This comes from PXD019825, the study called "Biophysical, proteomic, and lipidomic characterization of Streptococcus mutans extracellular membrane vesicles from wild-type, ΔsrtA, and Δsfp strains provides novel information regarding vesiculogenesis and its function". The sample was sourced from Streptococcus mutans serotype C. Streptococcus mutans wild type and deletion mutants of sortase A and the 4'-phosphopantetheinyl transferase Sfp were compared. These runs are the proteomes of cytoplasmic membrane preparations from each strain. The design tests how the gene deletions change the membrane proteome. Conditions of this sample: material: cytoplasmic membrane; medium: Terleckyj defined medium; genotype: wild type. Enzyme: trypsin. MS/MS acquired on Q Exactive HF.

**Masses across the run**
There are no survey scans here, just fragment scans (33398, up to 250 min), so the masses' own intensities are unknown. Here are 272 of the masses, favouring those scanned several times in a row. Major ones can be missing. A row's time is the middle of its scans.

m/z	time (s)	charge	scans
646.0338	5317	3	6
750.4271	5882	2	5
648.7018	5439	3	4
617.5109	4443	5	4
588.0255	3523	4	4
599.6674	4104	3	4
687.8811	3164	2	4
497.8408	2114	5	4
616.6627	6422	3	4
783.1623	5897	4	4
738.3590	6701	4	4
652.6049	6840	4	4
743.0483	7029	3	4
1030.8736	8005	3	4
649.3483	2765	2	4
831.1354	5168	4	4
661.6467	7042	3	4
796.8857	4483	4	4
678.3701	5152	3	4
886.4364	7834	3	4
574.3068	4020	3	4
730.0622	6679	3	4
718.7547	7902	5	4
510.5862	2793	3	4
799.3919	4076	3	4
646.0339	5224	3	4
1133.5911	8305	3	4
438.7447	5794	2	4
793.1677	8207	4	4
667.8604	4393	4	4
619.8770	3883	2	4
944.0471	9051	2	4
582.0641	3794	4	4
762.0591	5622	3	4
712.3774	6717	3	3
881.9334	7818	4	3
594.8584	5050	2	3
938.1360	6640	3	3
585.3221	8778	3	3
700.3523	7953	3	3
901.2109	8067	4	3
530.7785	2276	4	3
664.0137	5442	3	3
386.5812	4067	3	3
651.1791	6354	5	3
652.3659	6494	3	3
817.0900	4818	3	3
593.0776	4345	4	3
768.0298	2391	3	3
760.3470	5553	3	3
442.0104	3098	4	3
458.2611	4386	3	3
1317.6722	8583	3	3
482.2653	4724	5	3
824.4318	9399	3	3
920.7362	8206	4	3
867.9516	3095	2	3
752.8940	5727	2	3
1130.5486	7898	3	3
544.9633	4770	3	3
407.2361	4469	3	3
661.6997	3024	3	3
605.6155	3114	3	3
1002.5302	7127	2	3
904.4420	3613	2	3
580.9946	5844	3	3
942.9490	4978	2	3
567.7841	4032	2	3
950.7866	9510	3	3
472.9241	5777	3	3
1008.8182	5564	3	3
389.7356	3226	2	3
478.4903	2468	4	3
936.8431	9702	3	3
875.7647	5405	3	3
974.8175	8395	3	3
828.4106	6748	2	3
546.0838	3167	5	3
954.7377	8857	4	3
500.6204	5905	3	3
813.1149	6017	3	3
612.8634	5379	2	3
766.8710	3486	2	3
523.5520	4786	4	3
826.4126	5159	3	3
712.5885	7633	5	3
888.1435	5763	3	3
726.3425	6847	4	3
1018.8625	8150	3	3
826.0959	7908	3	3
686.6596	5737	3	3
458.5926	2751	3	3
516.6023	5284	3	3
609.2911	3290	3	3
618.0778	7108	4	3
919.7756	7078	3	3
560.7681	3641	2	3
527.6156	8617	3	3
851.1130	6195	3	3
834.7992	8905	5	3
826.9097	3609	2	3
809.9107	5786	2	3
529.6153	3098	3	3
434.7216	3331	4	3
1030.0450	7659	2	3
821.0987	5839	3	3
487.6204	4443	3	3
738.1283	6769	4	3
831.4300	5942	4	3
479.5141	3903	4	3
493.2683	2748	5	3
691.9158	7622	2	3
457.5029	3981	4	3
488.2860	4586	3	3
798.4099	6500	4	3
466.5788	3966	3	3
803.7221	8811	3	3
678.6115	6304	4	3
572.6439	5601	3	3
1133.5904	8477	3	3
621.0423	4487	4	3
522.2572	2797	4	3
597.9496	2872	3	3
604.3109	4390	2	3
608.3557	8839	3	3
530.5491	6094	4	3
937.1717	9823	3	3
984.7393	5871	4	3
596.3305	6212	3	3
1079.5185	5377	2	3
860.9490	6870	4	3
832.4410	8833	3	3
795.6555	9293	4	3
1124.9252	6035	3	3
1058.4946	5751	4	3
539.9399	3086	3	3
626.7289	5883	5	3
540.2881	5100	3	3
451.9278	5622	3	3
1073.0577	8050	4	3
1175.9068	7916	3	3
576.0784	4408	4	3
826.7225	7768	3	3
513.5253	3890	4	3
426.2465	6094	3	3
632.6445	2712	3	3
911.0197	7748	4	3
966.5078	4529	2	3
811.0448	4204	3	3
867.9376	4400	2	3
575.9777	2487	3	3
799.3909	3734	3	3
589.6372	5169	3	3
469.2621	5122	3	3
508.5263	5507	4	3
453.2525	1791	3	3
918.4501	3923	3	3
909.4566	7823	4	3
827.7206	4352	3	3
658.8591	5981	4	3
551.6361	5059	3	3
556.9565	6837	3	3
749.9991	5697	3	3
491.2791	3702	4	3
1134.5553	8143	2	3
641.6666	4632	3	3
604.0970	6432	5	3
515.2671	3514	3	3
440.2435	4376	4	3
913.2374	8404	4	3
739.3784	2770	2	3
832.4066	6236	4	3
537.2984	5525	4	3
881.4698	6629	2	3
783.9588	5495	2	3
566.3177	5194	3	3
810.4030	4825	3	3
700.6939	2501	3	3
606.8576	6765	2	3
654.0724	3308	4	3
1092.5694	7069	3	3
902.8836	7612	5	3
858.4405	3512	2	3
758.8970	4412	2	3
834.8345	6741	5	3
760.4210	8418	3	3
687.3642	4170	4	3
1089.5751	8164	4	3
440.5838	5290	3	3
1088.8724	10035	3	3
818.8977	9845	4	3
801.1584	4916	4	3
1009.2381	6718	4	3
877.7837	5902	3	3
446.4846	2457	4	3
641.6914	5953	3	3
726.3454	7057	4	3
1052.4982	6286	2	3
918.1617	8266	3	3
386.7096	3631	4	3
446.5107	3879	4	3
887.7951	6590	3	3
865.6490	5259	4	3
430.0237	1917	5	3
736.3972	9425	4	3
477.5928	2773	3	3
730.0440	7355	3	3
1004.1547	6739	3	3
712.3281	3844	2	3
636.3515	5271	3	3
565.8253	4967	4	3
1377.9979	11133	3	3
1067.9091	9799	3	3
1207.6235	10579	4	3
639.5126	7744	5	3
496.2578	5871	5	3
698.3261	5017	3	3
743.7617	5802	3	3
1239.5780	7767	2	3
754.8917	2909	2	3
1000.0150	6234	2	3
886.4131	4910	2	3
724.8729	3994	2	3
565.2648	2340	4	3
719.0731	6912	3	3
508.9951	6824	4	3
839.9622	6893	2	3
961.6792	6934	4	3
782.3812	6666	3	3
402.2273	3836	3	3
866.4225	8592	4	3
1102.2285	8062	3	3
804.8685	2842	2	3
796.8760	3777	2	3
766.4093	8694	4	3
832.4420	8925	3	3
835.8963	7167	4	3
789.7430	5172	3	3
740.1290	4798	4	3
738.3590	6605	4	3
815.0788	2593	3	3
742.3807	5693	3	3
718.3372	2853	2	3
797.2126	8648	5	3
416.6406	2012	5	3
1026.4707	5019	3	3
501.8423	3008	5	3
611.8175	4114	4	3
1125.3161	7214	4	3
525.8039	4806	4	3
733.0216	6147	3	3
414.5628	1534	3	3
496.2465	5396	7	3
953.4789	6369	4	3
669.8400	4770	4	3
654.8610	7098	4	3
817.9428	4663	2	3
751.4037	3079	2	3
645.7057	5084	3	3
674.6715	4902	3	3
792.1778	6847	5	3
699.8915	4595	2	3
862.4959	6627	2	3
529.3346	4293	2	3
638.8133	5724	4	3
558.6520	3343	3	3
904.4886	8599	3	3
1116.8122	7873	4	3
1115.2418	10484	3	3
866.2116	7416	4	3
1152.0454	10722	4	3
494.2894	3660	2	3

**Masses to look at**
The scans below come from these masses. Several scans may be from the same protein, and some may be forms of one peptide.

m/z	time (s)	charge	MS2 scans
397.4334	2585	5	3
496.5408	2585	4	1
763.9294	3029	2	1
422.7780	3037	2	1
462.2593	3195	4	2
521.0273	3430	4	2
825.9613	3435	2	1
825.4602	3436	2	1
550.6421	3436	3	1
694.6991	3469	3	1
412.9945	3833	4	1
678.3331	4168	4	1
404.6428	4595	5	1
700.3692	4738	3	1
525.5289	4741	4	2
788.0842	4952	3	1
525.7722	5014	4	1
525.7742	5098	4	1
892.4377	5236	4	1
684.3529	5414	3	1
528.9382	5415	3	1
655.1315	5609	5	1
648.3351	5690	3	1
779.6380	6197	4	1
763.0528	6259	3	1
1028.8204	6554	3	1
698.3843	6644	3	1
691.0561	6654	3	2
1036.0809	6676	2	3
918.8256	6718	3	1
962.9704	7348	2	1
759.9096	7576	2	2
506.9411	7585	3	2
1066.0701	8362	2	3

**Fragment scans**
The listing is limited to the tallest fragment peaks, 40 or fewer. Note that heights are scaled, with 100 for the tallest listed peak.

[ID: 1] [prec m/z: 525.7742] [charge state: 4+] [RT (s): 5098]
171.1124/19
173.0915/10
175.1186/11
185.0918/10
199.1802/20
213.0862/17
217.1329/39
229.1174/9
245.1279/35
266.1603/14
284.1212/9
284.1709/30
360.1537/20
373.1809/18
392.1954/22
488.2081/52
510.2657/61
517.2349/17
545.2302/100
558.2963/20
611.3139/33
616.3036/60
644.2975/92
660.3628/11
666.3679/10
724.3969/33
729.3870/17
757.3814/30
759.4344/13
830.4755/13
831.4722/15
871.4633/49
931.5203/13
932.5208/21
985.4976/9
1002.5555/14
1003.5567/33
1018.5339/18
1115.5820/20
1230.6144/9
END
What each peak is: b5 (545.2302), b6 (644.2975), y4 (510.2657), a6 (616.3036), b4 (488.2081), y7 (871.4633), PF-CO internal (217.1329), PF internal (245.1279), y5 (611.3139), y6 (724.3969), y2 (284.1709), b7 (757.3814), PFF internal (392.1954), DPF internal (360.1537), y9 (1115.5820), y9²⁺ (558.2963), y8 (1018.5339), b3 (373.1809), DP internal (213.0862), a5 (517.2349), a7 (729.3870), y2-H2O (266.1603), DP-CO internal (185.0918), b9 (985.4976), ID internal (229.1174), y10 (1230.6144)
Best candidate: RSEN[Deamidated]GVIIDPFFLTPEHK
Posterior probability: 0.98
From: Inosine-5'-monophosphate dehydrogenase (guaB, A0AAX1K1D5)

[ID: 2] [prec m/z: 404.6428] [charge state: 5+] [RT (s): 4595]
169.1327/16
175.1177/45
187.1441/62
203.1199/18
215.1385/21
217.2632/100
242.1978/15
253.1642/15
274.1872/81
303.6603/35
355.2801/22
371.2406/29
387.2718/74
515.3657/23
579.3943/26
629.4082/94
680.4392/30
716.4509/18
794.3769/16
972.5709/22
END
What each peak is: y5 (629.4082), y2 (274.1872), y3 (387.2718), a2 (187.1441), y1 (175.1177), b6 (680.4392), b3 (371.2406), y4 (515.3657), y8 (972.5709), b2 (215.1385)
Best candidate: TIRIPVHMVETINKLVR
Posterior probability: 0.99
From: RNA polymerase sigma factor SigA (sigA, O33662)

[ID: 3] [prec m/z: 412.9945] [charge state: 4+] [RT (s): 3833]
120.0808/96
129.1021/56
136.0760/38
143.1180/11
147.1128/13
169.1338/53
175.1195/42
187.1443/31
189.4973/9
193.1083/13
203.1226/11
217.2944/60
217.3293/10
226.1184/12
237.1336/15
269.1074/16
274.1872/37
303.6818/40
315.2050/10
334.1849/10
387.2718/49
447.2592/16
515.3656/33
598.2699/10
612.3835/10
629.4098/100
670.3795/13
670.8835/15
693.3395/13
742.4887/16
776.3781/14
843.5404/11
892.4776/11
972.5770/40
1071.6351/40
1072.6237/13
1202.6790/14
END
Relative to scan 2, this peptide measures about 370.23 Da lighter. Shared peaks include scan 2's y1, y2, y3, y4, y5 and y8.
What each peak is: y5 (629.4098), y3 (387.2718), y1 (175.1195), y9 (1071.6351), y8 (972.5770), y2 (274.1872), y4 (515.3656), HM internal (269.1074), y11³⁺ (447.2592), y6 (742.4887), VH internal (237.1336), y11²⁺ isotope (670.8835), y10 (1202.6790), y11²⁺ (670.3795), PVHMVE internal (693.3395), y7 (843.5404), y5²⁺ (315.2050), y5-NH3 (612.3835), PVH internal (334.1849)
Best candidate: IPVHMVETINKLVR
Posterior probability: 0.99
From: RNA polymerase sigma factor SigA (sigA, O33662)

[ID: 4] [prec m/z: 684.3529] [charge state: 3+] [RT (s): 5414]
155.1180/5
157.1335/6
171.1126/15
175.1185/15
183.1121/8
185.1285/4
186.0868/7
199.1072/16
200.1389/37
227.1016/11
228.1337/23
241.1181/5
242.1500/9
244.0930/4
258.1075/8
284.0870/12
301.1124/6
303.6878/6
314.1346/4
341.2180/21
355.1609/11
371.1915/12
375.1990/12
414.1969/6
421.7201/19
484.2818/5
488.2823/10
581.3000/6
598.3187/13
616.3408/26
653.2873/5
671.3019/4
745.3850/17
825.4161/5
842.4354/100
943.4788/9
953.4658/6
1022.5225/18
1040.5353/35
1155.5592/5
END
What each peak is: y7 (842.4354), a2 (200.1389), y9 (1040.5353), y5 (616.3408), b2 (228.1337), b3 (341.2180), y7²⁺ (421.7201), y9-H2O (1022.5225), y6 (745.3850), PT internal (199.1072), LG internal (171.1126), y1 (175.1185), b5 (598.3187), LQE internal (371.1915), y3 (375.1990), PE internal (227.1016), PEQ internal (355.1609), y4 (488.2823), y8 (943.4788), LQ internal (242.1500), QE internal (258.1075), GQ internal (186.0868), GQD internal (301.1124), LGQD internal (414.1969), IA-CO internal (157.1335), y10 (1155.5592), y7-NH3 (825.4161), QD internal (244.0930), IA internal (185.1285), DPT internal (314.1346)
Best candidate: NLLQELGQDPTPEQIAER
Posterior probability: 0.99
From: RNA polymerase sigma factor SigA (sigA, O33662)

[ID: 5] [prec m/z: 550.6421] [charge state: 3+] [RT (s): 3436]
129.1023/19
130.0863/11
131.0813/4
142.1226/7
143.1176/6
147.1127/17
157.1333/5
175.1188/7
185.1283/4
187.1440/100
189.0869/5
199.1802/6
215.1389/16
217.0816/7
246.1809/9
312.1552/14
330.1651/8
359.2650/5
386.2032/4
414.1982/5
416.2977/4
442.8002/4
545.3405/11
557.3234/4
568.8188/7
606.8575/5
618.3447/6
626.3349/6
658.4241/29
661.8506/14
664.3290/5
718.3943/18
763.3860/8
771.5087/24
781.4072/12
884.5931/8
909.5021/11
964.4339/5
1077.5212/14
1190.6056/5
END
What each peak is: a2 (187.1440), y1-H2O (129.1023), y14²⁺ (718.3943), y1 (147.1127), b2 (215.1389), y13²⁺ (661.8506), y7 (781.4072), y1-NH3 (130.0863), y8 (909.5021), y2 (246.1809), y11²⁺ (568.8188), y12²⁺ (626.3349), y6 (618.3447), IA-CO internal (157.1333), y3 (359.2650), IA internal (185.1283)
Best candidate: TIIADGGIKYSGDIVK
Posterior probability: 0.99
From: Inosine-5'-monophosphate dehydrogenase (guaB, A0AAX1K1D5)

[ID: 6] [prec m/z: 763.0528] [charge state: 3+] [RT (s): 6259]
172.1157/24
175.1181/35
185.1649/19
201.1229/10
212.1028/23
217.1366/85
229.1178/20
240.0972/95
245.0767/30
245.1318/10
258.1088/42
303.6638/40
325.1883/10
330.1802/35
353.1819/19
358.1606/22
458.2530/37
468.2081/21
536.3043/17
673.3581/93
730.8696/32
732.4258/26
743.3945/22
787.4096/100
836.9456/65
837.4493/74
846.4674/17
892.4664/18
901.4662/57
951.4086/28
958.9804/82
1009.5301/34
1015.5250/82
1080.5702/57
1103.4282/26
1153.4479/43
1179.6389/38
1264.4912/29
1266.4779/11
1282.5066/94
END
What each peak is: y13²⁺ (787.4096), b2-H2O (240.0972), y11²⁺ (673.3581), y17²⁺ (1015.5250), y16²⁺ (958.9804), y14²⁺ isotope (837.4493), y14²⁺ (836.9456), y15²⁺ (901.4662), b2 (258.1088), y7²⁺ (458.2530), y1 (175.1181), y12²⁺ (730.8696), DE internal (245.0767), LDE internal (358.1606), b4-H2O (468.2081), LD internal (229.1178), b3-H2O (353.1819), y15-H2O²⁺ (892.4664), LD-CO internal (201.1229)
Best candidate: EQLDEVLDTLTDREENVLR
Posterior probability: 0.99
From: RNA polymerase sigma factor SigA (sigA, O33662)
Probable co-eluting peptide: FSIVAYNPVFEIK (2+, m/z 763.92): y4 (536.3043), y6 (732.4258), y7 (846.4674), y8 (1009.5301), y9 (1080.5702), y10 (1179.6389)

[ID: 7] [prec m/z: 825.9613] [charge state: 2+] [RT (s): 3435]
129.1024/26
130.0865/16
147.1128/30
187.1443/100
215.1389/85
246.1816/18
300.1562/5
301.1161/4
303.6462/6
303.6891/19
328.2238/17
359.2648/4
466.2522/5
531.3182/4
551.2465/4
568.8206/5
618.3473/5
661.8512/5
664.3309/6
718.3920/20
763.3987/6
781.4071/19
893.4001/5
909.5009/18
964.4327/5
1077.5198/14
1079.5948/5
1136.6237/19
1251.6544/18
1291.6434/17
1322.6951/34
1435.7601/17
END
What each peak is: a2 (187.1443), b2 (215.1389), y13 (1322.6951), y1 (147.1128), y1-H2O (129.1024), y14²⁺ (718.3920), y7 (781.4071), y11 (1136.6237), y8 (909.5009), y12 (1251.6544), y2 (246.1816), b13 (1291.6434), b3 (328.2238), y14 (1435.7601), y1-NH3 (130.0865), y7-H2O (763.3987), y6 (618.3473), y11²⁺ (568.8206), IAD internal (300.1562), y13²⁺ (661.8512), y10 (1079.5948), y5 (531.3182), ADGG internal (301.1161), y3 (359.2648)
Best candidate: TIIADGGIKYSGDIVK picked at isotope +1
Posterior probability: 0.99
From: Inosine-5'-monophosphate dehydrogenase (guaB, A0AAX1K1D5)

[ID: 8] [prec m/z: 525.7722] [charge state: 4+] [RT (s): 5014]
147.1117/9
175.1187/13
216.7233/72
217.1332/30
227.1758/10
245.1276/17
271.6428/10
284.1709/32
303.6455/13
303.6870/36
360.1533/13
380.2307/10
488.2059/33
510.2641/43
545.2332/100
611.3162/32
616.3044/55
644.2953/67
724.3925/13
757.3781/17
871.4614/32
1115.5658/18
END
Same precursor as scan 1. The peaks in common include scan 1's b5, b6, b7, y2, y4, y5, y6 and y7.
What each peak is: b5 (545.2332), b6 (644.2953), a6 (616.3044), y4 (510.2641), b4 (488.2059), y2 (284.1709), y5 (611.3162), y7 (871.4614), PF-CO internal (217.1332), PF internal (245.1276), b7 (757.3781), y6 (724.3925), DPF internal (360.1533), II internal (227.1758), y1 (147.1117)
Best candidate: RSEN[Deamidated]GVIIDPFFLTPEHK
Posterior probability: 0.90
From: Inosine-5'-monophosphate dehydrogenase (guaB, A0AAX1K1D5)

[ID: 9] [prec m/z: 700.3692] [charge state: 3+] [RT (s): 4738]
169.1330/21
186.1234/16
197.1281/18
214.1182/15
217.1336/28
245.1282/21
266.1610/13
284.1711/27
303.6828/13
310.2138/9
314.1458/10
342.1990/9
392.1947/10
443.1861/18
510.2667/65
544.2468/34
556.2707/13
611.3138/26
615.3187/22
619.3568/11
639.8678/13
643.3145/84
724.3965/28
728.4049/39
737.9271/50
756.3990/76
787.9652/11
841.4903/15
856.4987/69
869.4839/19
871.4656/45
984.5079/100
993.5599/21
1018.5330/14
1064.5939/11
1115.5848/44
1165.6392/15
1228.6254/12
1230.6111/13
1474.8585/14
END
Relative to scan 8, the neutral mass is about 0.97 Da lighter. The peaks in common include scan 8's y2, y4, y5, y6 and y7. Moved by the same mass: that scan's b5 to 544.2468, b6 to 643.3145, b7 to 756.3990.
What each peak is: b9 (984.5079), b6 (643.3145), b7 (756.3990), y4 (510.2667), y7 (871.4656), y9 (1115.5848), a7 (728.4049), b5 (544.2468), PF-CO internal (217.1336), y6 (724.3965), y2 (284.1711), y5 (611.3138), a6 (615.3187), PF internal (245.1282), b8 (869.4839), a8 (841.4903), y8 (1018.5330), y2-H2O (266.1610), y10 (1230.6111), b11 (1228.6254), PFF internal (392.1947), IID internal (342.1990)
Best candidate: RSENGVIIDPFFLTPEHK
Posterior probability: 0.99
From: Inosine-5'-monophosphate dehydrogenase (guaB, A0AAX1K1D5)
Probable co-eluting peptide: NAQEILENVNVVPVLTAHPTQVQRK (4+, m/z 700.14): b3 (314.1458), b4 (443.1861), b5 (556.2707), y7 (856.4987), y8 (993.5599), y9 (1064.5939), y10 (1165.6392)

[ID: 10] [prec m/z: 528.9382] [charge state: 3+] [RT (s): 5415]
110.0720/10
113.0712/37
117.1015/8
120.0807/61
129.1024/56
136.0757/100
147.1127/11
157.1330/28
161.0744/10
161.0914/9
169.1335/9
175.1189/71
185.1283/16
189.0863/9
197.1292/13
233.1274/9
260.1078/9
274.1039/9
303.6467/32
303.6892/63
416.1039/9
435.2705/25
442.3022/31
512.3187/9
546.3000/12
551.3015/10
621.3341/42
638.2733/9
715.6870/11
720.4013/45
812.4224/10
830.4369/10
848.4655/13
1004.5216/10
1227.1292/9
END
What each peak is: y1 (175.1189), imm(F) (120.0807), y6 (720.4013), y5 (621.3341), y3 (435.2705), y7 (848.4655), b6 (638.2733), a2 (161.0914), b2 (189.0863)
Best candidate: TSSTFNVQVADFIR
Posterior probability: 0.99
From: RNA polymerase sigma factor SigA (sigA, O33662)

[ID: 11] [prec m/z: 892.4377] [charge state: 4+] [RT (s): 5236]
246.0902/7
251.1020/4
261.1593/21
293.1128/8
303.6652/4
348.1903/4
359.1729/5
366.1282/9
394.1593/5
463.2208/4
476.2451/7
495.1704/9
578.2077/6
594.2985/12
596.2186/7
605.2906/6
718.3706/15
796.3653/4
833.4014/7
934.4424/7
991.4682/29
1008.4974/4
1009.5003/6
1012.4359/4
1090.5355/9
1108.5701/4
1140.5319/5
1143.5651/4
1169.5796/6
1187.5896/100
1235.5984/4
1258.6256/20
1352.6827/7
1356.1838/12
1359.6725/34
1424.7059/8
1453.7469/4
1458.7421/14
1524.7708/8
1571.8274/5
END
What each peak is: y11 (1187.5896), y13 (1359.6725), y9 (991.4682), b2 (261.1593), y12 (1258.6256), y6 (718.3706), y14 (1458.7421), y11²⁺ (594.2985), y25²⁺ (1356.1838), SDYE internal (495.1704), SDY internal (366.1282), y10 (1090.5355), YE internal (293.1128), y8 (934.4424), y4 (476.2451), y7 (833.4014), y5 (605.2906), y11-H2O (1169.5796), y15 (1571.8274), YET internal (394.1593), b4 (463.2208), b3 (348.1903)
Best candidate: FISDYETPISEHMTSEKLVTAPVGTDLETAER
Posterior probability: 0.99
From: Inosine-5'-monophosphate dehydrogenase (guaB, A0AAX1K1D5)

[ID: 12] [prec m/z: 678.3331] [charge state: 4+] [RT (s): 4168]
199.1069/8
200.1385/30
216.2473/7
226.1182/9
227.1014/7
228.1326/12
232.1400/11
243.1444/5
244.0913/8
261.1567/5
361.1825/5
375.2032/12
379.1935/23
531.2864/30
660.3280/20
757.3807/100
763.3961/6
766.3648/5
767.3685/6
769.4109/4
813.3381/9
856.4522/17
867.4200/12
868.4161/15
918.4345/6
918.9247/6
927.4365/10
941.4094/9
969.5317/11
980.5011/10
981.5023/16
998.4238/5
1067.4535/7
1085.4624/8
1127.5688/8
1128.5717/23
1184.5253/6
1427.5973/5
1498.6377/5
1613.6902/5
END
What each peak is: y7 (757.3807), y5 (531.2864), y7²⁺ (379.1935), y6 (660.3280), y8 (856.4522), y9 (969.5317), y2 (232.1400), b17²⁺ (927.4365), b7 (813.3381), b8 (941.4094), b10 (1085.4624), NE internal (244.0913), PE-CO internal (199.1069), b10-H2O (1067.4535), PE internal (227.1014), y14²⁺ (763.3961), b17-NH3²⁺ (918.9247), b17-H2O²⁺ (918.4345), b11 (1184.5253), NK internal (243.1444), y3 (361.1825), b13 (1427.5973), b14 (1498.6377), b9 (998.4238)
Best candidate: GSSDRYFQGSVNEANKLVPEGIEGR picked at isotope +1
Posterior probability: 0.95
From: Inosine-5'-monophosphate dehydrogenase (guaB, A0AAX1K1D5)

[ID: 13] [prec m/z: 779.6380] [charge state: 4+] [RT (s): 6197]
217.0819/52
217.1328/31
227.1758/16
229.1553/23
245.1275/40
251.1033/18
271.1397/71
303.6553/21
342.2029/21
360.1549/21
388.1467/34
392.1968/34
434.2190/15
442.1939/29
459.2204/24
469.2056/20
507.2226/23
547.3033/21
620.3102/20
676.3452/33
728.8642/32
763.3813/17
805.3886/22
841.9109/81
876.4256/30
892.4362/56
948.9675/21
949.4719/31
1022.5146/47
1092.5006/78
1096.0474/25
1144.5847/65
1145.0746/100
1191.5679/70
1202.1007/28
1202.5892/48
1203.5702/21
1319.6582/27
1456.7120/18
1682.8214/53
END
What each peak is: y14²⁺ (841.9109), y9 (1092.5006), NGV internal (271.1397), y10 (1191.5679), y15²⁺ (892.4362), y14 (1682.8214), b2 (217.0819), y17²⁺ (1022.5146), PF internal (245.1275), b4 (388.1467), PFF internal (392.1968), y5 (676.3452), y12²⁺ (728.8642), PF-CO internal (217.1328), y7 (876.4256), y11 (1319.6582), y18²⁺ (1096.0474), DPFF internal (507.2226), y6 (805.3886), DPF internal (360.1549), IID internal (342.2029), y4 (547.3033), b5-H2O (469.2056), y12 (1456.7120), y19³⁺ (763.3813), II internal (227.1758), y3 (434.2190)
Best candidate: SENGVIIDPFFLTPEHKVSEAEELMQR
Posterior probability: 0.99
From: Inosine-5'-monophosphate dehydrogenase (guaB, A0AAX1K1D5)

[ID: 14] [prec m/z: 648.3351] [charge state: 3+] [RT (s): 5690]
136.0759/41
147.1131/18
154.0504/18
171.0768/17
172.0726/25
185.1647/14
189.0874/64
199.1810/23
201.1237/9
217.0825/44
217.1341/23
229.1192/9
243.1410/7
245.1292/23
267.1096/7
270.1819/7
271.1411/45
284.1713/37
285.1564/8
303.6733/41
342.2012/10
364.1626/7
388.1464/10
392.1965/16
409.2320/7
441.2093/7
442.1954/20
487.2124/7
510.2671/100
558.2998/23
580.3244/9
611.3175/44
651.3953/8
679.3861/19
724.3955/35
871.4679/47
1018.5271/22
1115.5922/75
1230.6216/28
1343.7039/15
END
Relative to scan 9, this peptide measures about 156.10 Da lighter. The peaks in common include that scan's y2, y4, y5, y6, y7, y8, y9 and y10. Moved by the same mass: scan 9's b5 to 388.1464 (b4 here), b6 to 487.2124 (b5 here).
What each peak is: y4 (510.2671), y9 (1115.5922), a2 (189.0874), y7 (871.4679), NGV internal (271.1411), b2 (217.0825), y5 (611.3175), y2 (284.1713), y6 (724.3955), y10 (1230.6216), NG internal (172.0726), PF internal (245.1292), y9²⁺ (558.2998), PF-CO internal (217.1341), y8 (1018.5271), y1 (147.1131), PFF internal (392.1965), y11 (1343.7039), b4 (388.1464), IID internal (342.2012), ID internal (229.1192), ID-CO internal (201.1237), b5 (487.2124), GVI internal (270.1819), EH internal (267.1096), PEH internal (364.1626)
Best candidate: SENGVIIDPFFLTPEHK
Posterior probability: 0.99
From: Inosine-5'-monophosphate dehydrogenase (guaB, A0AAX1K1D5)

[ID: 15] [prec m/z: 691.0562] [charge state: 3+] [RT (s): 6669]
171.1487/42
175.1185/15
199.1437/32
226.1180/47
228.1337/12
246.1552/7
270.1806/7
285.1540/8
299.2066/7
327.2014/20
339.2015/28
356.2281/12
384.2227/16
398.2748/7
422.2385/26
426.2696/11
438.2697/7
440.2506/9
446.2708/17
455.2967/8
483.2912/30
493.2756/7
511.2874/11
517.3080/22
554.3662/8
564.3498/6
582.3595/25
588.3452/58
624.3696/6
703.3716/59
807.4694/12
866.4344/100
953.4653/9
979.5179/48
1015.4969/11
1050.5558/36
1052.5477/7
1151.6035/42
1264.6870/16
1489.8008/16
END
What each peak is: y8 (866.4344), y7 (703.3716), y6 (588.3452), y9 (979.5179), PQ internal (226.1180), y11 (1151.6035), a2 (171.1487), y10 (1050.5558), b2 (199.1437), b6 (483.2912), PQI internal (339.2015), b7 (582.3595), y5 (517.3080), b4 (327.2014), y4 (446.2708), y12 (1264.6870), y14 (1489.8008), y1 (175.1185), VAG internal (228.1337), b9 (807.4694), PQITA internal (511.2874), b5 (426.2696), PQIT internal (440.2506), a6 (455.2967), AGVG internal (285.1540), a7 (554.3662), a5 (398.2748), VPQI internal (438.2697), a4 (299.2066), b3 (270.1806), y2 (246.1552), PQITAI internal (624.3696), b7-H2O (564.3498)
Best candidate: VVAGVGVPQITAIYDAASIAR
Posterior probability: 0.99
From: Inosine-5'-monophosphate dehydrogenase (guaB, A0AAX1K1D5)

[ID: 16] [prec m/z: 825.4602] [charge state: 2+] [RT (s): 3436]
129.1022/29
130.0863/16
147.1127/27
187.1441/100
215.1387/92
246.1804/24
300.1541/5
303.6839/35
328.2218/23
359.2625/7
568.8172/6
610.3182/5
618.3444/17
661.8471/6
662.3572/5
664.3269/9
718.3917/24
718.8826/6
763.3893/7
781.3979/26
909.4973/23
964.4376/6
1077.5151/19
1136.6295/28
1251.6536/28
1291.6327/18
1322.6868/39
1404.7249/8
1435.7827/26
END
The same neutral mass as scan 5, in a different charge state and at about the same time. Recurring here: scan 5's y2, y3, y6, y7, y8, y11²⁺, y13²⁺ and y14²⁺.
What each peak is: a2 (187.1441), b2 (215.1387), y13 (1322.6868), y1-H2O (129.1022), y12 (1251.6536), y11 (1136.6295), y1 (147.1127), y7 (781.3979), y14 (1435.7827), y2 (246.1804), y14²⁺ (718.3917), b3 (328.2218), y8 (909.4973), b13 (1291.6327), y6 (618.3444), y1-NH3 (130.0863), b14 (1404.7249), y3 (359.2625), y7-H2O (763.3893), y13²⁺ (661.8471), y11²⁺ (568.8172), b7-H2O (610.3182), IAD internal (300.1541)
Best candidate: TIIADGGIKYSGDIVK
Posterior probability: 0.99
From: Inosine-5'-monophosphate dehydrogenase (guaB, A0AAX1K1D5)

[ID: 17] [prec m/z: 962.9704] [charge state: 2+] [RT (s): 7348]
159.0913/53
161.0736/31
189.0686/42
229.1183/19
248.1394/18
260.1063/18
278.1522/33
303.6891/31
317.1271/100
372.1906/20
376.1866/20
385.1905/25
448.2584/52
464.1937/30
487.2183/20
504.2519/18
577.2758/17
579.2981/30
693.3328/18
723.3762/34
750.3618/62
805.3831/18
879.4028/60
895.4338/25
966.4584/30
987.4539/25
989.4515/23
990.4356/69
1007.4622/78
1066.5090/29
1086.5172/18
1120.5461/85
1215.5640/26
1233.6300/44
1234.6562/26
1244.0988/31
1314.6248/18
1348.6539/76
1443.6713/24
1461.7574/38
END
What each peak is: b3 (317.1271), y10 (1120.5461), y9 (1007.4622), y12 (1348.6539), y9-NH3 (990.4356), y7 (750.3618), y8 (879.4028), y4 (448.2584), y11 (1233.6300), b2 (189.0686), y2 (278.1522), a2 (161.0736), y5 (579.2981), b4 (464.1937), b11-NH3 (1215.5640), y9-H2O (989.4515), FLD internal (376.1866), LD internal (229.1183), MQ internal (260.1063), b7 (805.3831), b5 (577.2758)
Best candidate: GMQFLDLIQEGNMGLMK
Posterior probability: 0.99
From: RNA polymerase sigma factor SigA (sigA, O33662)

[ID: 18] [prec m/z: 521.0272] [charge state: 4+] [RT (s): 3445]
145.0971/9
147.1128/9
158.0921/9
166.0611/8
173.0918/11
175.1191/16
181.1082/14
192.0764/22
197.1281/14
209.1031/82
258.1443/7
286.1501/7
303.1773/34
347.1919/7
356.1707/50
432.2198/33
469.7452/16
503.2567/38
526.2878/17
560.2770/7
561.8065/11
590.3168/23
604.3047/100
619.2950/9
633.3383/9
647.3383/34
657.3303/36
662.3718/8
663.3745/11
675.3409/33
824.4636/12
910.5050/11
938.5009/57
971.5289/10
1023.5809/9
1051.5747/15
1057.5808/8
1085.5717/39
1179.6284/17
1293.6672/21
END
What each peak is: y6 (604.3047), b2 (209.1031), b3 (356.1707), y5 (503.2567), y7-H2O (657.3303), y3 (303.1773), b12²⁺ (647.3383), y7 (675.3409), y4 (432.2198), b11²⁺ (590.3168), b12 (1293.6672), b9²⁺ (526.2878), b11 (1179.6284), b8²⁺ (469.7452), y1 (175.1191), b9 (1051.5747), a2 (181.1082), b10²⁺ (561.8065), AT internal (173.0918), y1-NH3 (158.0921), AT-CO internal (145.0971), y3-NH3 (286.1501)
Best candidate: AHFPDRTLIAGNIATAEGAR
Posterior probability: 0.99
From: Inosine-5'-monophosphate dehydrogenase (guaB, A0AAX1K1D5)

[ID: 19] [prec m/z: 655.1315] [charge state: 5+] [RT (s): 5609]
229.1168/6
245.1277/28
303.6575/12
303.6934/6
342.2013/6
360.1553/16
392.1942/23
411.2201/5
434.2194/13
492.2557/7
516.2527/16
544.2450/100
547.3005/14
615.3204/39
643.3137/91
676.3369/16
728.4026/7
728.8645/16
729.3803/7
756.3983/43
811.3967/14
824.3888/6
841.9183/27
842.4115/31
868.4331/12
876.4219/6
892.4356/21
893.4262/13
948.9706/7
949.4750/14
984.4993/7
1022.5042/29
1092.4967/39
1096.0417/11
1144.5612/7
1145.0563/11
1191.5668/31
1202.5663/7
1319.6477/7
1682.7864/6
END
Against scan 13, the neutral mass is about 156.10 Da heavier. Shared peaks include scan 13's y10, y11, y12²⁺, y14, y14²⁺, y15²⁺, y17²⁺ and y18²⁺. Shifted by that mass: scan 13's b4 to 544.2450 (b5 here).
What each peak is: b5 (544.2450), b6 (643.3137), b7 (756.3983), a6 (615.3204), y9 (1092.4967), y10 (1191.5668), y17²⁺ (1022.5042), PF internal (245.1277), y14²⁺ (841.9183), PFF internal (392.1942), y15²⁺ (892.4356), y12²⁺ (728.8645), DPF internal (360.1553), a5 (516.2527), y5 (676.3369), y16²⁺ isotope (949.4750), y4 (547.3005), y3 (434.2194), y19²⁺ isotope (1145.0563), y18²⁺ (1096.0417), a7 (728.4026), PEHK internal (492.2557), y16²⁺ (948.9706), y19²⁺ (1144.5612), b9 (984.4993), y11 (1319.6477), y7 (876.4219), y14 (1682.7864), ID internal (229.1168), IID internal (342.2013)
Best candidate: RSENGVIIDPFFLTPEHKVSEAEELMQR
Posterior probability: 0.99
From: Inosine-5'-monophosphate dehydrogenase (guaB, A0AAX1K1D5)

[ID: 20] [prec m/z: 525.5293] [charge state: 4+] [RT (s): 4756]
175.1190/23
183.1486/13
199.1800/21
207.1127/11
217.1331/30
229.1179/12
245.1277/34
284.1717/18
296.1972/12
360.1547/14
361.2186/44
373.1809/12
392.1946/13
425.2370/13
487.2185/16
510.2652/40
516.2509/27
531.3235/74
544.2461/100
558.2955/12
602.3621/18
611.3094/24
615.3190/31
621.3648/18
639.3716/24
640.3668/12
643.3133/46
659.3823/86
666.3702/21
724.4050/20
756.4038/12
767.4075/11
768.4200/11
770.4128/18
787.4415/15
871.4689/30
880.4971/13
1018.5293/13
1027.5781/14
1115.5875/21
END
The same neutral mass as scan 9, in a different charge state and at about the same time. Recurring here: scan 9's b7, y2, y4, y5, y6, y7, y8 and y9.
What each peak is: b5 (544.2461), b6 (643.3133), y4 (510.2652), a6 (615.3190), y7 (871.4689), a5 (516.2509), y5 (611.3094), y9 (1115.5875), y6 (724.4050), y2 (284.1717), b4 (487.2185), DPF internal (360.1547), y8 (1018.5293), PFF internal (392.1946), y9²⁺ (558.2955), b7 (756.4038), b3 (373.1809), y3²⁺ (207.1127)
Best candidate: RSENGVIIDPFFLTPEHK
Posterior probability: 0.99
From: Inosine-5'-monophosphate dehydrogenase (guaB, A0AAX1K1D5)

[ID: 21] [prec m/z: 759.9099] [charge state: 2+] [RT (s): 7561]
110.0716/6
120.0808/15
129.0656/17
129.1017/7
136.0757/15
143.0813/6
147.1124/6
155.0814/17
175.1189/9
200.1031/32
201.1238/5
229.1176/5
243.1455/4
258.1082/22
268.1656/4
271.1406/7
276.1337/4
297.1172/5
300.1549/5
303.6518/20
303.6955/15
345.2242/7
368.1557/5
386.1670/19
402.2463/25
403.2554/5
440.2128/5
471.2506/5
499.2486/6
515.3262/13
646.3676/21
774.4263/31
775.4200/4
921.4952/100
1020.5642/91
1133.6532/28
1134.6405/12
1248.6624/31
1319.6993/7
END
What each peak is: y8 (921.4952), y9 (1020.5642), b3 (200.1031), y7 (774.4263), y11 (1248.6624), y10 (1133.6532), y4 (402.2463), AAD internal (258.1082), y6 (646.3676), b5 (386.1670), b2 (129.0656), imm(F) (120.0808), y5 (515.3262), y1 (175.1189), b4 (271.1406), y3 (345.2242), y12 (1319.6993), AA internal (143.0813), b6 (499.2486), DI-CO internal (201.1238), b5-H2O (368.1557), ADI internal (300.1549), DI internal (229.1176), a4 (243.1455), FQ internal (276.1337)
Best candidate: GAAADIVFQMLGGIR
Posterior probability: 0.99
From: Inosine-5'-monophosphate dehydrogenase (guaB, A0AAX1K1D5)

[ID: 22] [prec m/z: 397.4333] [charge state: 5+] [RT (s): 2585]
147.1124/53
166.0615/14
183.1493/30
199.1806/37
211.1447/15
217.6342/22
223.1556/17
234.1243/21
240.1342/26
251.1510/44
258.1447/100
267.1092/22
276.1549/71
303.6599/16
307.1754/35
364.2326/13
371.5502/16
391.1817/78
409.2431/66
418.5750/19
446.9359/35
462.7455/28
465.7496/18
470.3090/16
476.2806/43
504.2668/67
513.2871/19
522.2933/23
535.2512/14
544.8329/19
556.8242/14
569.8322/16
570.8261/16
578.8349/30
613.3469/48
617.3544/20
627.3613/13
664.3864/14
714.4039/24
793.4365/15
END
What each peak is: y2-H2O (258.1447), y3 (391.1817), y2 (276.1549), y4 (504.2668), y1 (147.1124), LH internal (251.1510), a2 (199.1806), b9²⁺ (578.8349), LP-CO internal (183.1493), y6 (714.4039), HE internal (267.1092), y5 (617.3544), LH-CO internal (223.1556), b9-H2O²⁺ (569.8322), LP internal (211.1447), b3 (364.2326)
Best candidate: ILHEHRIEKLPLIDEK
Posterior probability: 0.95
From: Inosine-5'-monophosphate dehydrogenase (guaB, A0AAX1K1D5)

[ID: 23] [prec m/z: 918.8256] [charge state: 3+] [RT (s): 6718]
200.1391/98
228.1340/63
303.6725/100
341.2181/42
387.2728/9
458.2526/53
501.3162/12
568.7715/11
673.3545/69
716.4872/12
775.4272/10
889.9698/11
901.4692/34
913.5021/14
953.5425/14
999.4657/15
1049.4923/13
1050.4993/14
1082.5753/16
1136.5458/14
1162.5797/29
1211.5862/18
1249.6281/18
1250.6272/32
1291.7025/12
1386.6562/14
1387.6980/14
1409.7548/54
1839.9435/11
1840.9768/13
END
Against scan 6, this peptide measures about 467.32 Da heavier. Recurring here: that scan's y7²⁺, y11²⁺ and y15²⁺.
What each peak is: y11²⁺ (673.3545), b12 (1409.7548), y7²⁺ (458.2526), y15²⁺ (901.4692), b9 (1082.5753), b8 (953.5425), y4 (501.3162), b16 (1839.9435), y3 (387.2728)
Best candidate: VVLREQLDEVLDTLTDREENVLR
Posterior probability: 0.90
From: RNA polymerase sigma factor SigA (sigA, O33662)

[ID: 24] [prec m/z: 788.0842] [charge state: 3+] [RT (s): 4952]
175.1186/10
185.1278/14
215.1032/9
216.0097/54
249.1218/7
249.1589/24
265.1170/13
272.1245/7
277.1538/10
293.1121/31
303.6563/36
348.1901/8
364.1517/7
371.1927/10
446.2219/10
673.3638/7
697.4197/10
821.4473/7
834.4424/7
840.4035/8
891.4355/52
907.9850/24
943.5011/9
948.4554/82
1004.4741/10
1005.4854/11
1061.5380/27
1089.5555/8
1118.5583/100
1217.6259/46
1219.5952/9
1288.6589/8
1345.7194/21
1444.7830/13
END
What each peak is: y11 (1118.5583), y9 (948.4554), y8 (891.4355), y12 (1217.6259), YE internal (293.1121), y10 (1061.5380), y18²⁺ (907.9850), LY-CO internal (249.1589), y13 (1345.7194), b2 (185.1278), y14 (1444.7830), YE-CO internal (265.1170), y8²⁺ (446.2219), GVDV internal (371.1927), y1 (175.1186), LY internal (277.1538), VD internal (215.1032), y19²⁺ (943.5011), b3 (348.1901), y21²⁺ (1089.5555), GVD internal (272.1245), YEA internal (364.1517), y13²⁺ (673.3638)
Best candidate: ALYEAGVDVVKVGIGPGSIC[Carbamidomethyl]TTR
Posterior probability: 0.99
From: Inosine-5'-monophosphate dehydrogenase (guaB, A0AAX1K1D5)

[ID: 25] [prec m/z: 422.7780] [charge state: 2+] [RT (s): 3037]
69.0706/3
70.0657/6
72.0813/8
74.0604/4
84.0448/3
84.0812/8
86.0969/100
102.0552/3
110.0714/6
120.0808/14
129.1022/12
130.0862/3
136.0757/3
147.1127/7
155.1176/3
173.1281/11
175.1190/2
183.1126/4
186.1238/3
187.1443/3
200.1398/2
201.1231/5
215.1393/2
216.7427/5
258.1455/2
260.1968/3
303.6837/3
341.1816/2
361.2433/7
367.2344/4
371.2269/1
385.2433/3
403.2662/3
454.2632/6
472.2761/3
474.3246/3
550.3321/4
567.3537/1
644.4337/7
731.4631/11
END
What each peak is: imm(L/I) (86.0969), y1-H2O (129.1022), a2 (173.1281), y7 (731.4631), imm(K-NH3) (84.0812), y3 (361.2433), y6 (644.4337), y1 (147.1127), b2 (201.1231), b2-H2O (183.1126), imm(T) (74.0604), y4 (474.3246), y1-NH3 (130.0862), GLIT internal (385.2433), IT-CO internal (187.1443), y2 (260.1968), b3 (258.1455), IT internal (215.1393), b4 (371.2269), b6-H2O (567.3537)
Best candidate: LSGLITIK
Posterior probability: 0.99
From: Inosine-5'-monophosphate dehydrogenase (guaB, A0AAX1K1D5)

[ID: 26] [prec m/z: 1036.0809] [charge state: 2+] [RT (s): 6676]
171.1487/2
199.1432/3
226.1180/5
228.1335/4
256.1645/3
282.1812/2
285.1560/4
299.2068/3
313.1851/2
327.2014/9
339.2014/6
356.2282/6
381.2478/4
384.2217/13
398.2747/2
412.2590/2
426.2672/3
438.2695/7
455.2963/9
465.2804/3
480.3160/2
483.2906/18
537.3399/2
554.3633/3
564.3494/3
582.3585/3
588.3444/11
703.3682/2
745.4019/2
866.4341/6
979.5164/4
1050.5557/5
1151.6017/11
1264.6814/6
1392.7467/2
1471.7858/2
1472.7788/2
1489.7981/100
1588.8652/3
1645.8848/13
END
The same neutral mass as scan 15, at another charge and at about the same time. Recurring here: that scan's y6, y7, y8, y9, y10, y11, y12 and y14.
What each peak is: y14 (1489.7981), b6 (483.2906), y16 (1645.8848), y11 (1151.6017), y6 (588.3444), b4 (327.2014), a6 (455.2963), VPQI internal (438.2695), PQI internal (339.2014), y12 (1264.6814), y8 (866.4341), PQ internal (226.1180), y10 (1050.5557), AGVG internal (285.1560), y9 (979.5164), VAG internal (228.1335), a4 (299.2068), VGV internal (256.1645), b7 (582.3585), b6-H2O (465.2804), a7 (554.3633), b2 (199.1432), b5 (426.2672), y15 (1588.8652), b7-H2O (564.3494), y14-NH3 (1472.7788), y14²⁺ (745.4019), y7 (703.3682), a2 (171.1487), a5 (398.2747), GVGV internal (313.1851), y14-H2O (1471.7858), y13 (1392.7467)
Best candidate: VVAGVGVPQITAIYDAASIAR
Posterior probability: 0.99
From: Inosine-5'-monophosphate dehydrogenase (guaB, A0AAX1K1D5)

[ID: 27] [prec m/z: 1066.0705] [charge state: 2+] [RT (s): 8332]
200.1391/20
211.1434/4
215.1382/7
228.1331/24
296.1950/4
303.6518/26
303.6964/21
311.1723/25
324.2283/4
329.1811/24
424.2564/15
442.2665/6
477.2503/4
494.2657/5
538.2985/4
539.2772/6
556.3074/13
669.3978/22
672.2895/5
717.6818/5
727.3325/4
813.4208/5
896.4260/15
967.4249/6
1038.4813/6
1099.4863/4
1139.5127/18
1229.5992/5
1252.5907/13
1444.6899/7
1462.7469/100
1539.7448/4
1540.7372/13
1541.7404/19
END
What each peak is: y14 (1462.7469), b3-H2O (311.1723), b3 (329.1811), b2 (228.1331), b6 (669.3978), a2 (200.1391), y11 (1139.5127), b4-H2O (424.2564), b5 (556.3074), y12 (1252.5907), LT internal (215.1382), b4 (442.2665), y9 (967.4249), b5-NH3 (539.2772), y10 (1038.4813), IP internal (211.1434), IPI internal (324.2283), b5-H2O (538.2985)
Best candidate: NLTLNIPIITAAMDTVTDSK
Posterior probability: 0.90
From: Inosine-5'-monophosphate dehydrogenase (guaB, A0AAX1K1D5)

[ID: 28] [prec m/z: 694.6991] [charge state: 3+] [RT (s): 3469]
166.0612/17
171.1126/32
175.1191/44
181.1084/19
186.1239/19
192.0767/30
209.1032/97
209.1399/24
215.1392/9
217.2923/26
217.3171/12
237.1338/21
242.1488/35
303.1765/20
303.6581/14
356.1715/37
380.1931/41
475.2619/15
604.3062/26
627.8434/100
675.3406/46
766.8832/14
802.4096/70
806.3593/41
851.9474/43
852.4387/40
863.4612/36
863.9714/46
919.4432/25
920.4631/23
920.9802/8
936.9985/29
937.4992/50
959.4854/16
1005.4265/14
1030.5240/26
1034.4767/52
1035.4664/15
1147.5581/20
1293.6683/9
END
What each peak is: b2 (209.1032), y18²⁺ isotope (937.4992), y7 (675.3406), y1 (175.1191), b3 (356.1715), y17²⁺ (863.4612), IAG internal (242.1488), y18²⁺ (936.9985), y6 (604.3062), y11 (1030.5240), b8-H2O (920.4631), y3 (303.1765), a2 (181.1084), y10 (959.4854), b12 (1293.6683)
Best candidate: AHFPDRTLIAGNIATAEGAR picked at isotope +1
Posterior probability: 0.90
From: Inosine-5'-monophosphate dehydrogenase (guaB, A0AAX1K1D5)

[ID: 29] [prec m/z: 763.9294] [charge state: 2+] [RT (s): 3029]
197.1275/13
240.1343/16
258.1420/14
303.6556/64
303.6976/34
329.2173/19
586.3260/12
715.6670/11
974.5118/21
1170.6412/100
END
What each peak is: y10 (1170.6412), y8 (974.5118), b3-H2O (240.1343), b3 (258.1420), VP internal (197.1275)
Best candidate: ISGVPVVETLDNRK
Posterior probability: 0.60
Lower-ranked matches: none of these (0.40)
From: Inosine-5'-monophosphate dehydrogenase (guaB, A0AAX1K1D5), if the peptide is right

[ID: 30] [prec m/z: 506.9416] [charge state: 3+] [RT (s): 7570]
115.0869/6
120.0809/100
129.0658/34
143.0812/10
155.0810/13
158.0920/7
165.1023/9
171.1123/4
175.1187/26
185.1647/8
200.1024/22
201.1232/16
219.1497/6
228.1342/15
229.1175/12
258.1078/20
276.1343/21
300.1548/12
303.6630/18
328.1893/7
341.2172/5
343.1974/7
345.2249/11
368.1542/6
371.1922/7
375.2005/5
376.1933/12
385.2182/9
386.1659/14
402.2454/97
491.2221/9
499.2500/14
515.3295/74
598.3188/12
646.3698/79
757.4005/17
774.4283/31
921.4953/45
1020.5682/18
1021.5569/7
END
Same neutral mass as scan 21, at another charge and at about the same time. Recurring here: that scan's y1, y3, y4, y5, y6, y7, y8 and y9.
What each peak is: imm(F) (120.0809), y4 (402.2454), y6 (646.3698), y5 (515.3295), y8 (921.4953), b2 (129.0658), y7 (774.4283), y1 (175.1187), b3 (200.1024), FQ internal (276.1343), AAD internal (258.1078), y9 (1020.5682), y7-NH3 (757.4005), DI-CO internal (201.1232), LGG internal (228.1342), b6 (499.2500), b5 (386.1659), b7 (598.3188), ADI internal (300.1548), DI internal (229.1175), y3 (345.2249), AA internal (143.0812), y4-NH3 (385.2182), y1-NH3 (158.0920), AADI internal (371.1922), AA-CO internal (115.0869), b5-H2O (368.1542), LGGI internal (341.2172), VFQ internal (375.2005), LG internal (171.1123)
Best candidate: GAAADIVFQMLGGIR
Posterior probability: 0.99
From: Inosine-5'-monophosphate dehydrogenase (guaB, A0AAX1K1D5)

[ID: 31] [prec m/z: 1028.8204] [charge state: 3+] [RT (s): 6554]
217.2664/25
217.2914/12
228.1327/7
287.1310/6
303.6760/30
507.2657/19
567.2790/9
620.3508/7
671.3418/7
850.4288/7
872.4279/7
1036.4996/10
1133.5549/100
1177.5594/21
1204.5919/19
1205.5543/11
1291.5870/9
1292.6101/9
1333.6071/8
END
What each peak is: y10 (1133.5549), y11 (1204.5919), y4 (507.2657), y9 (1036.4996), y10²⁺ (567.2790), y7 (850.4288), y5 (620.3508), b10 (872.4279)
Best candidate: ALAAGGNAVM[Oxidation]LGSMFAGTDEAPGETEIFQGR
Posterior probability: 0.55
Lower-ranked matches: ALAAGGNAVMLGSM[Oxidation]FAGTDEAPGETEIFQGR (0.05); none of these (0.40)
From: Inosine-5'-monophosphate dehydrogenase (guaB, A0AAX1K1D5), if the peptide is right

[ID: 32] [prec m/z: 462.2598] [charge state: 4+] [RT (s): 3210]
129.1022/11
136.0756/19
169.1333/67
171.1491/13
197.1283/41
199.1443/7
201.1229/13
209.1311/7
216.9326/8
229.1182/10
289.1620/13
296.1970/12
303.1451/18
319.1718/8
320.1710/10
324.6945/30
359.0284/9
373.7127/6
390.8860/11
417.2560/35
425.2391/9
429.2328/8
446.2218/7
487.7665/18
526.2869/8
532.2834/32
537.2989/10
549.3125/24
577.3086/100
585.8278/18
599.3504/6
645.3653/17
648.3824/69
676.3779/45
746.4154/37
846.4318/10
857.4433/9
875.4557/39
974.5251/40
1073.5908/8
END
What each peak is: b5 (577.3086), a6 (648.3824), VP-CO internal (169.1333), b6 (676.3779), VP internal (197.1283), y8 (974.5251), y7 (875.4557), y6 (746.4154), y3 (417.2560), y4 (532.2834), a5 (549.3125), imm(Y) (136.0756), y8²⁺ (487.7665), b2-NH3 (303.1451), y10²⁺ (585.8278), y5 (645.3653), IS internal (201.1229), VV-CO internal (171.1491), b5²⁺ (289.1620), VPV internal (296.1970), y10³⁺ (390.8860), y1-H2O (129.1022), VE internal (229.1182), y9²⁺ (537.2989), b2 (320.1710), PVVE internal (425.2391), y7-H2O (857.4433), PVVET internal (526.2869), y9 (1073.5908), y7-H2O²⁺ (429.2328), y3²⁺ (209.1311), VV internal (199.1443), y6²⁺ (373.7127)
Best candidate: YRISGVPVVETLDNRK
Posterior probability: 0.99
From: Inosine-5'-monophosphate dehydrogenase (guaB, A0AAX1K1D5)

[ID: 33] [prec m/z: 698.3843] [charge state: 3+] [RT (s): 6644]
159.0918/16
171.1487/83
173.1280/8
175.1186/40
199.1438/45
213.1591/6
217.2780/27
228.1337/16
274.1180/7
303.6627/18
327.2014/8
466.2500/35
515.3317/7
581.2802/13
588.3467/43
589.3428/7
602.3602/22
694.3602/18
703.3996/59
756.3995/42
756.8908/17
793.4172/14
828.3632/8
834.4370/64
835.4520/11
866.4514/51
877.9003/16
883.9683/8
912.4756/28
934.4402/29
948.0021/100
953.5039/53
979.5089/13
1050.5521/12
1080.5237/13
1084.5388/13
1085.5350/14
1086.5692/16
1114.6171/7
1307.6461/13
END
What each peak is: no ion series assigned
Best candidate: none found

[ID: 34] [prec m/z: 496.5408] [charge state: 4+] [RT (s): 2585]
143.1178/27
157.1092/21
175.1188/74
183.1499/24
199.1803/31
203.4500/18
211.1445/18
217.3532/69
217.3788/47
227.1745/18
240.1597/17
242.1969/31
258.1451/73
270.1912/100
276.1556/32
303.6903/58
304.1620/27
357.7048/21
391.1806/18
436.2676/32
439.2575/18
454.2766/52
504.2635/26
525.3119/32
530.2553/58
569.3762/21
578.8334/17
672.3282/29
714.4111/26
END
The same neutral mass as scan 22, at another charge and at about the same time. Recurring here: scan 22's b9²⁺, y2, y3, y4 and y6.
What each peak is: y2-H2O (258.1451), y2 (276.1556), a2 (199.1803), y6 (714.4111), y4 (504.2635), y6²⁺ (357.7048), y3 (391.1806), b2 (227.1745), PLID internal (439.2575), b9²⁺ (578.8334)
Best candidate: ILHEHRIEKLPLIDEK
Posterior probability: 0.90
From: Inosine-5'-monophosphate dehydrogenase (guaB, A0AAX1K1D5)

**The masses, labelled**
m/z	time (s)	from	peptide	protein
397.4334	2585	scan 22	ILHEHRIEKLPLIDEK	guaB
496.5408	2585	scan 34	ILHEHRIEKLPLIDEK	guaB
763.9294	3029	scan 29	ISGVPVVETLDNRK (uncertain)	guaB, if the peptide is right
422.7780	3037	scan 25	LSGLITIK	guaB
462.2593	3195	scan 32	YRISGVPVVETLDNRK	guaB
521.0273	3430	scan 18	AHFPDRTLIAGNIATAEGAR	guaB
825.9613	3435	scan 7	TIIADGGIKYSGDIVK picked at isotope +1	guaB
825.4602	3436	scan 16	TIIADGGIKYSGDIVK	guaB
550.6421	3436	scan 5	TIIADGGIKYSGDIVK	guaB
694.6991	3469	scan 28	AHFPDRTLIAGNIATAEGAR picked at isotope +1	guaB
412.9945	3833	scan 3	IPVHMVETINKLVR	sigA
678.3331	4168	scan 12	GSSDRYFQGSVNEANKLVPEGIEGR picked at isotope +1	guaB
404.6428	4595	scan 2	TIRIPVHMVETINKLVR	sigA
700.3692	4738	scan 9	RSENGVIIDPFFLTPEHK	guaB
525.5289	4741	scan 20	RSENGVIIDPFFLTPEHK	guaB
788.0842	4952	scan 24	ALYEAGVDVVKVGIGPGSIC[Carbamidomethyl]TTR	guaB
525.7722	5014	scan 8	RSEN[Deamidated]GVIIDPFFLTPEHK	guaB
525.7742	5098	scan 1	RSEN[Deamidated]GVIIDPFFLTPEHK	guaB
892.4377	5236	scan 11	FISDYETPISEHMTSEKLVTAPVGTDLETAER	guaB
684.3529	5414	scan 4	NLLQELGQDPTPEQIAER	sigA
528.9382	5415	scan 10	TSSTFNVQVADFIR	sigA
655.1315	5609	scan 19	RSENGVIIDPFFLTPEHKVSEAEELMQR	guaB
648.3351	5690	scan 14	SENGVIIDPFFLTPEHK	guaB
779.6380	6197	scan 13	SENGVIIDPFFLTPEHKVSEAEELMQR	guaB
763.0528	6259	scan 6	EQLDEVLDTLTDREENVLR	sigA
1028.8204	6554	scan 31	ALAAGGNAVM[Oxidation]LGSMFAGTDEAPGETEIFQGR (uncertain)	guaB, if the peptide is right
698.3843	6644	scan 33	unlabelled	-
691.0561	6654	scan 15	VVAGVGVPQITAIYDAASIAR	guaB
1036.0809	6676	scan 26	VVAGVGVPQITAIYDAASIAR	guaB
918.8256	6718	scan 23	VVLREQLDEVLDTLTDREENVLR	sigA
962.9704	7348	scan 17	GMQFLDLIQEGNMGLMK	sigA
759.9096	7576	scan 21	GAAADIVFQMLGGIR	guaB
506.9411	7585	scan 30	GAAADIVFQMLGGIR	guaB
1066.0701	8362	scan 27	NLTLNIPIITAAMDTVTDSK	guaB

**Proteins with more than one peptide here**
- Scans 1, 5, 7, 8, 9, 11, 12, 13, 14, 15, 16, 18, 19, 20, 21, 22, 24, 25, 26, 27, 28, 30, 32 and 34: 15 peptides of Inosine-5'-monophosphate dehydrogenase (guaB, A0AAX1K1D5). These scans cover residues 41-60, 92-135, 147-194, 197-204, 271-334, 339-354, 402-426 and 431-445 of its 493 residues. Scans 29 and 31 may belong here too.
- Scans 2, 3, 4, 6, 10, 17 and 23: 7 peptides of RNA polymerase sigma factor SigA (sigA, O33662). These scans cover residues 8-21, 156-172, 207-223, 227-244 and 296-318 of its 371 residues.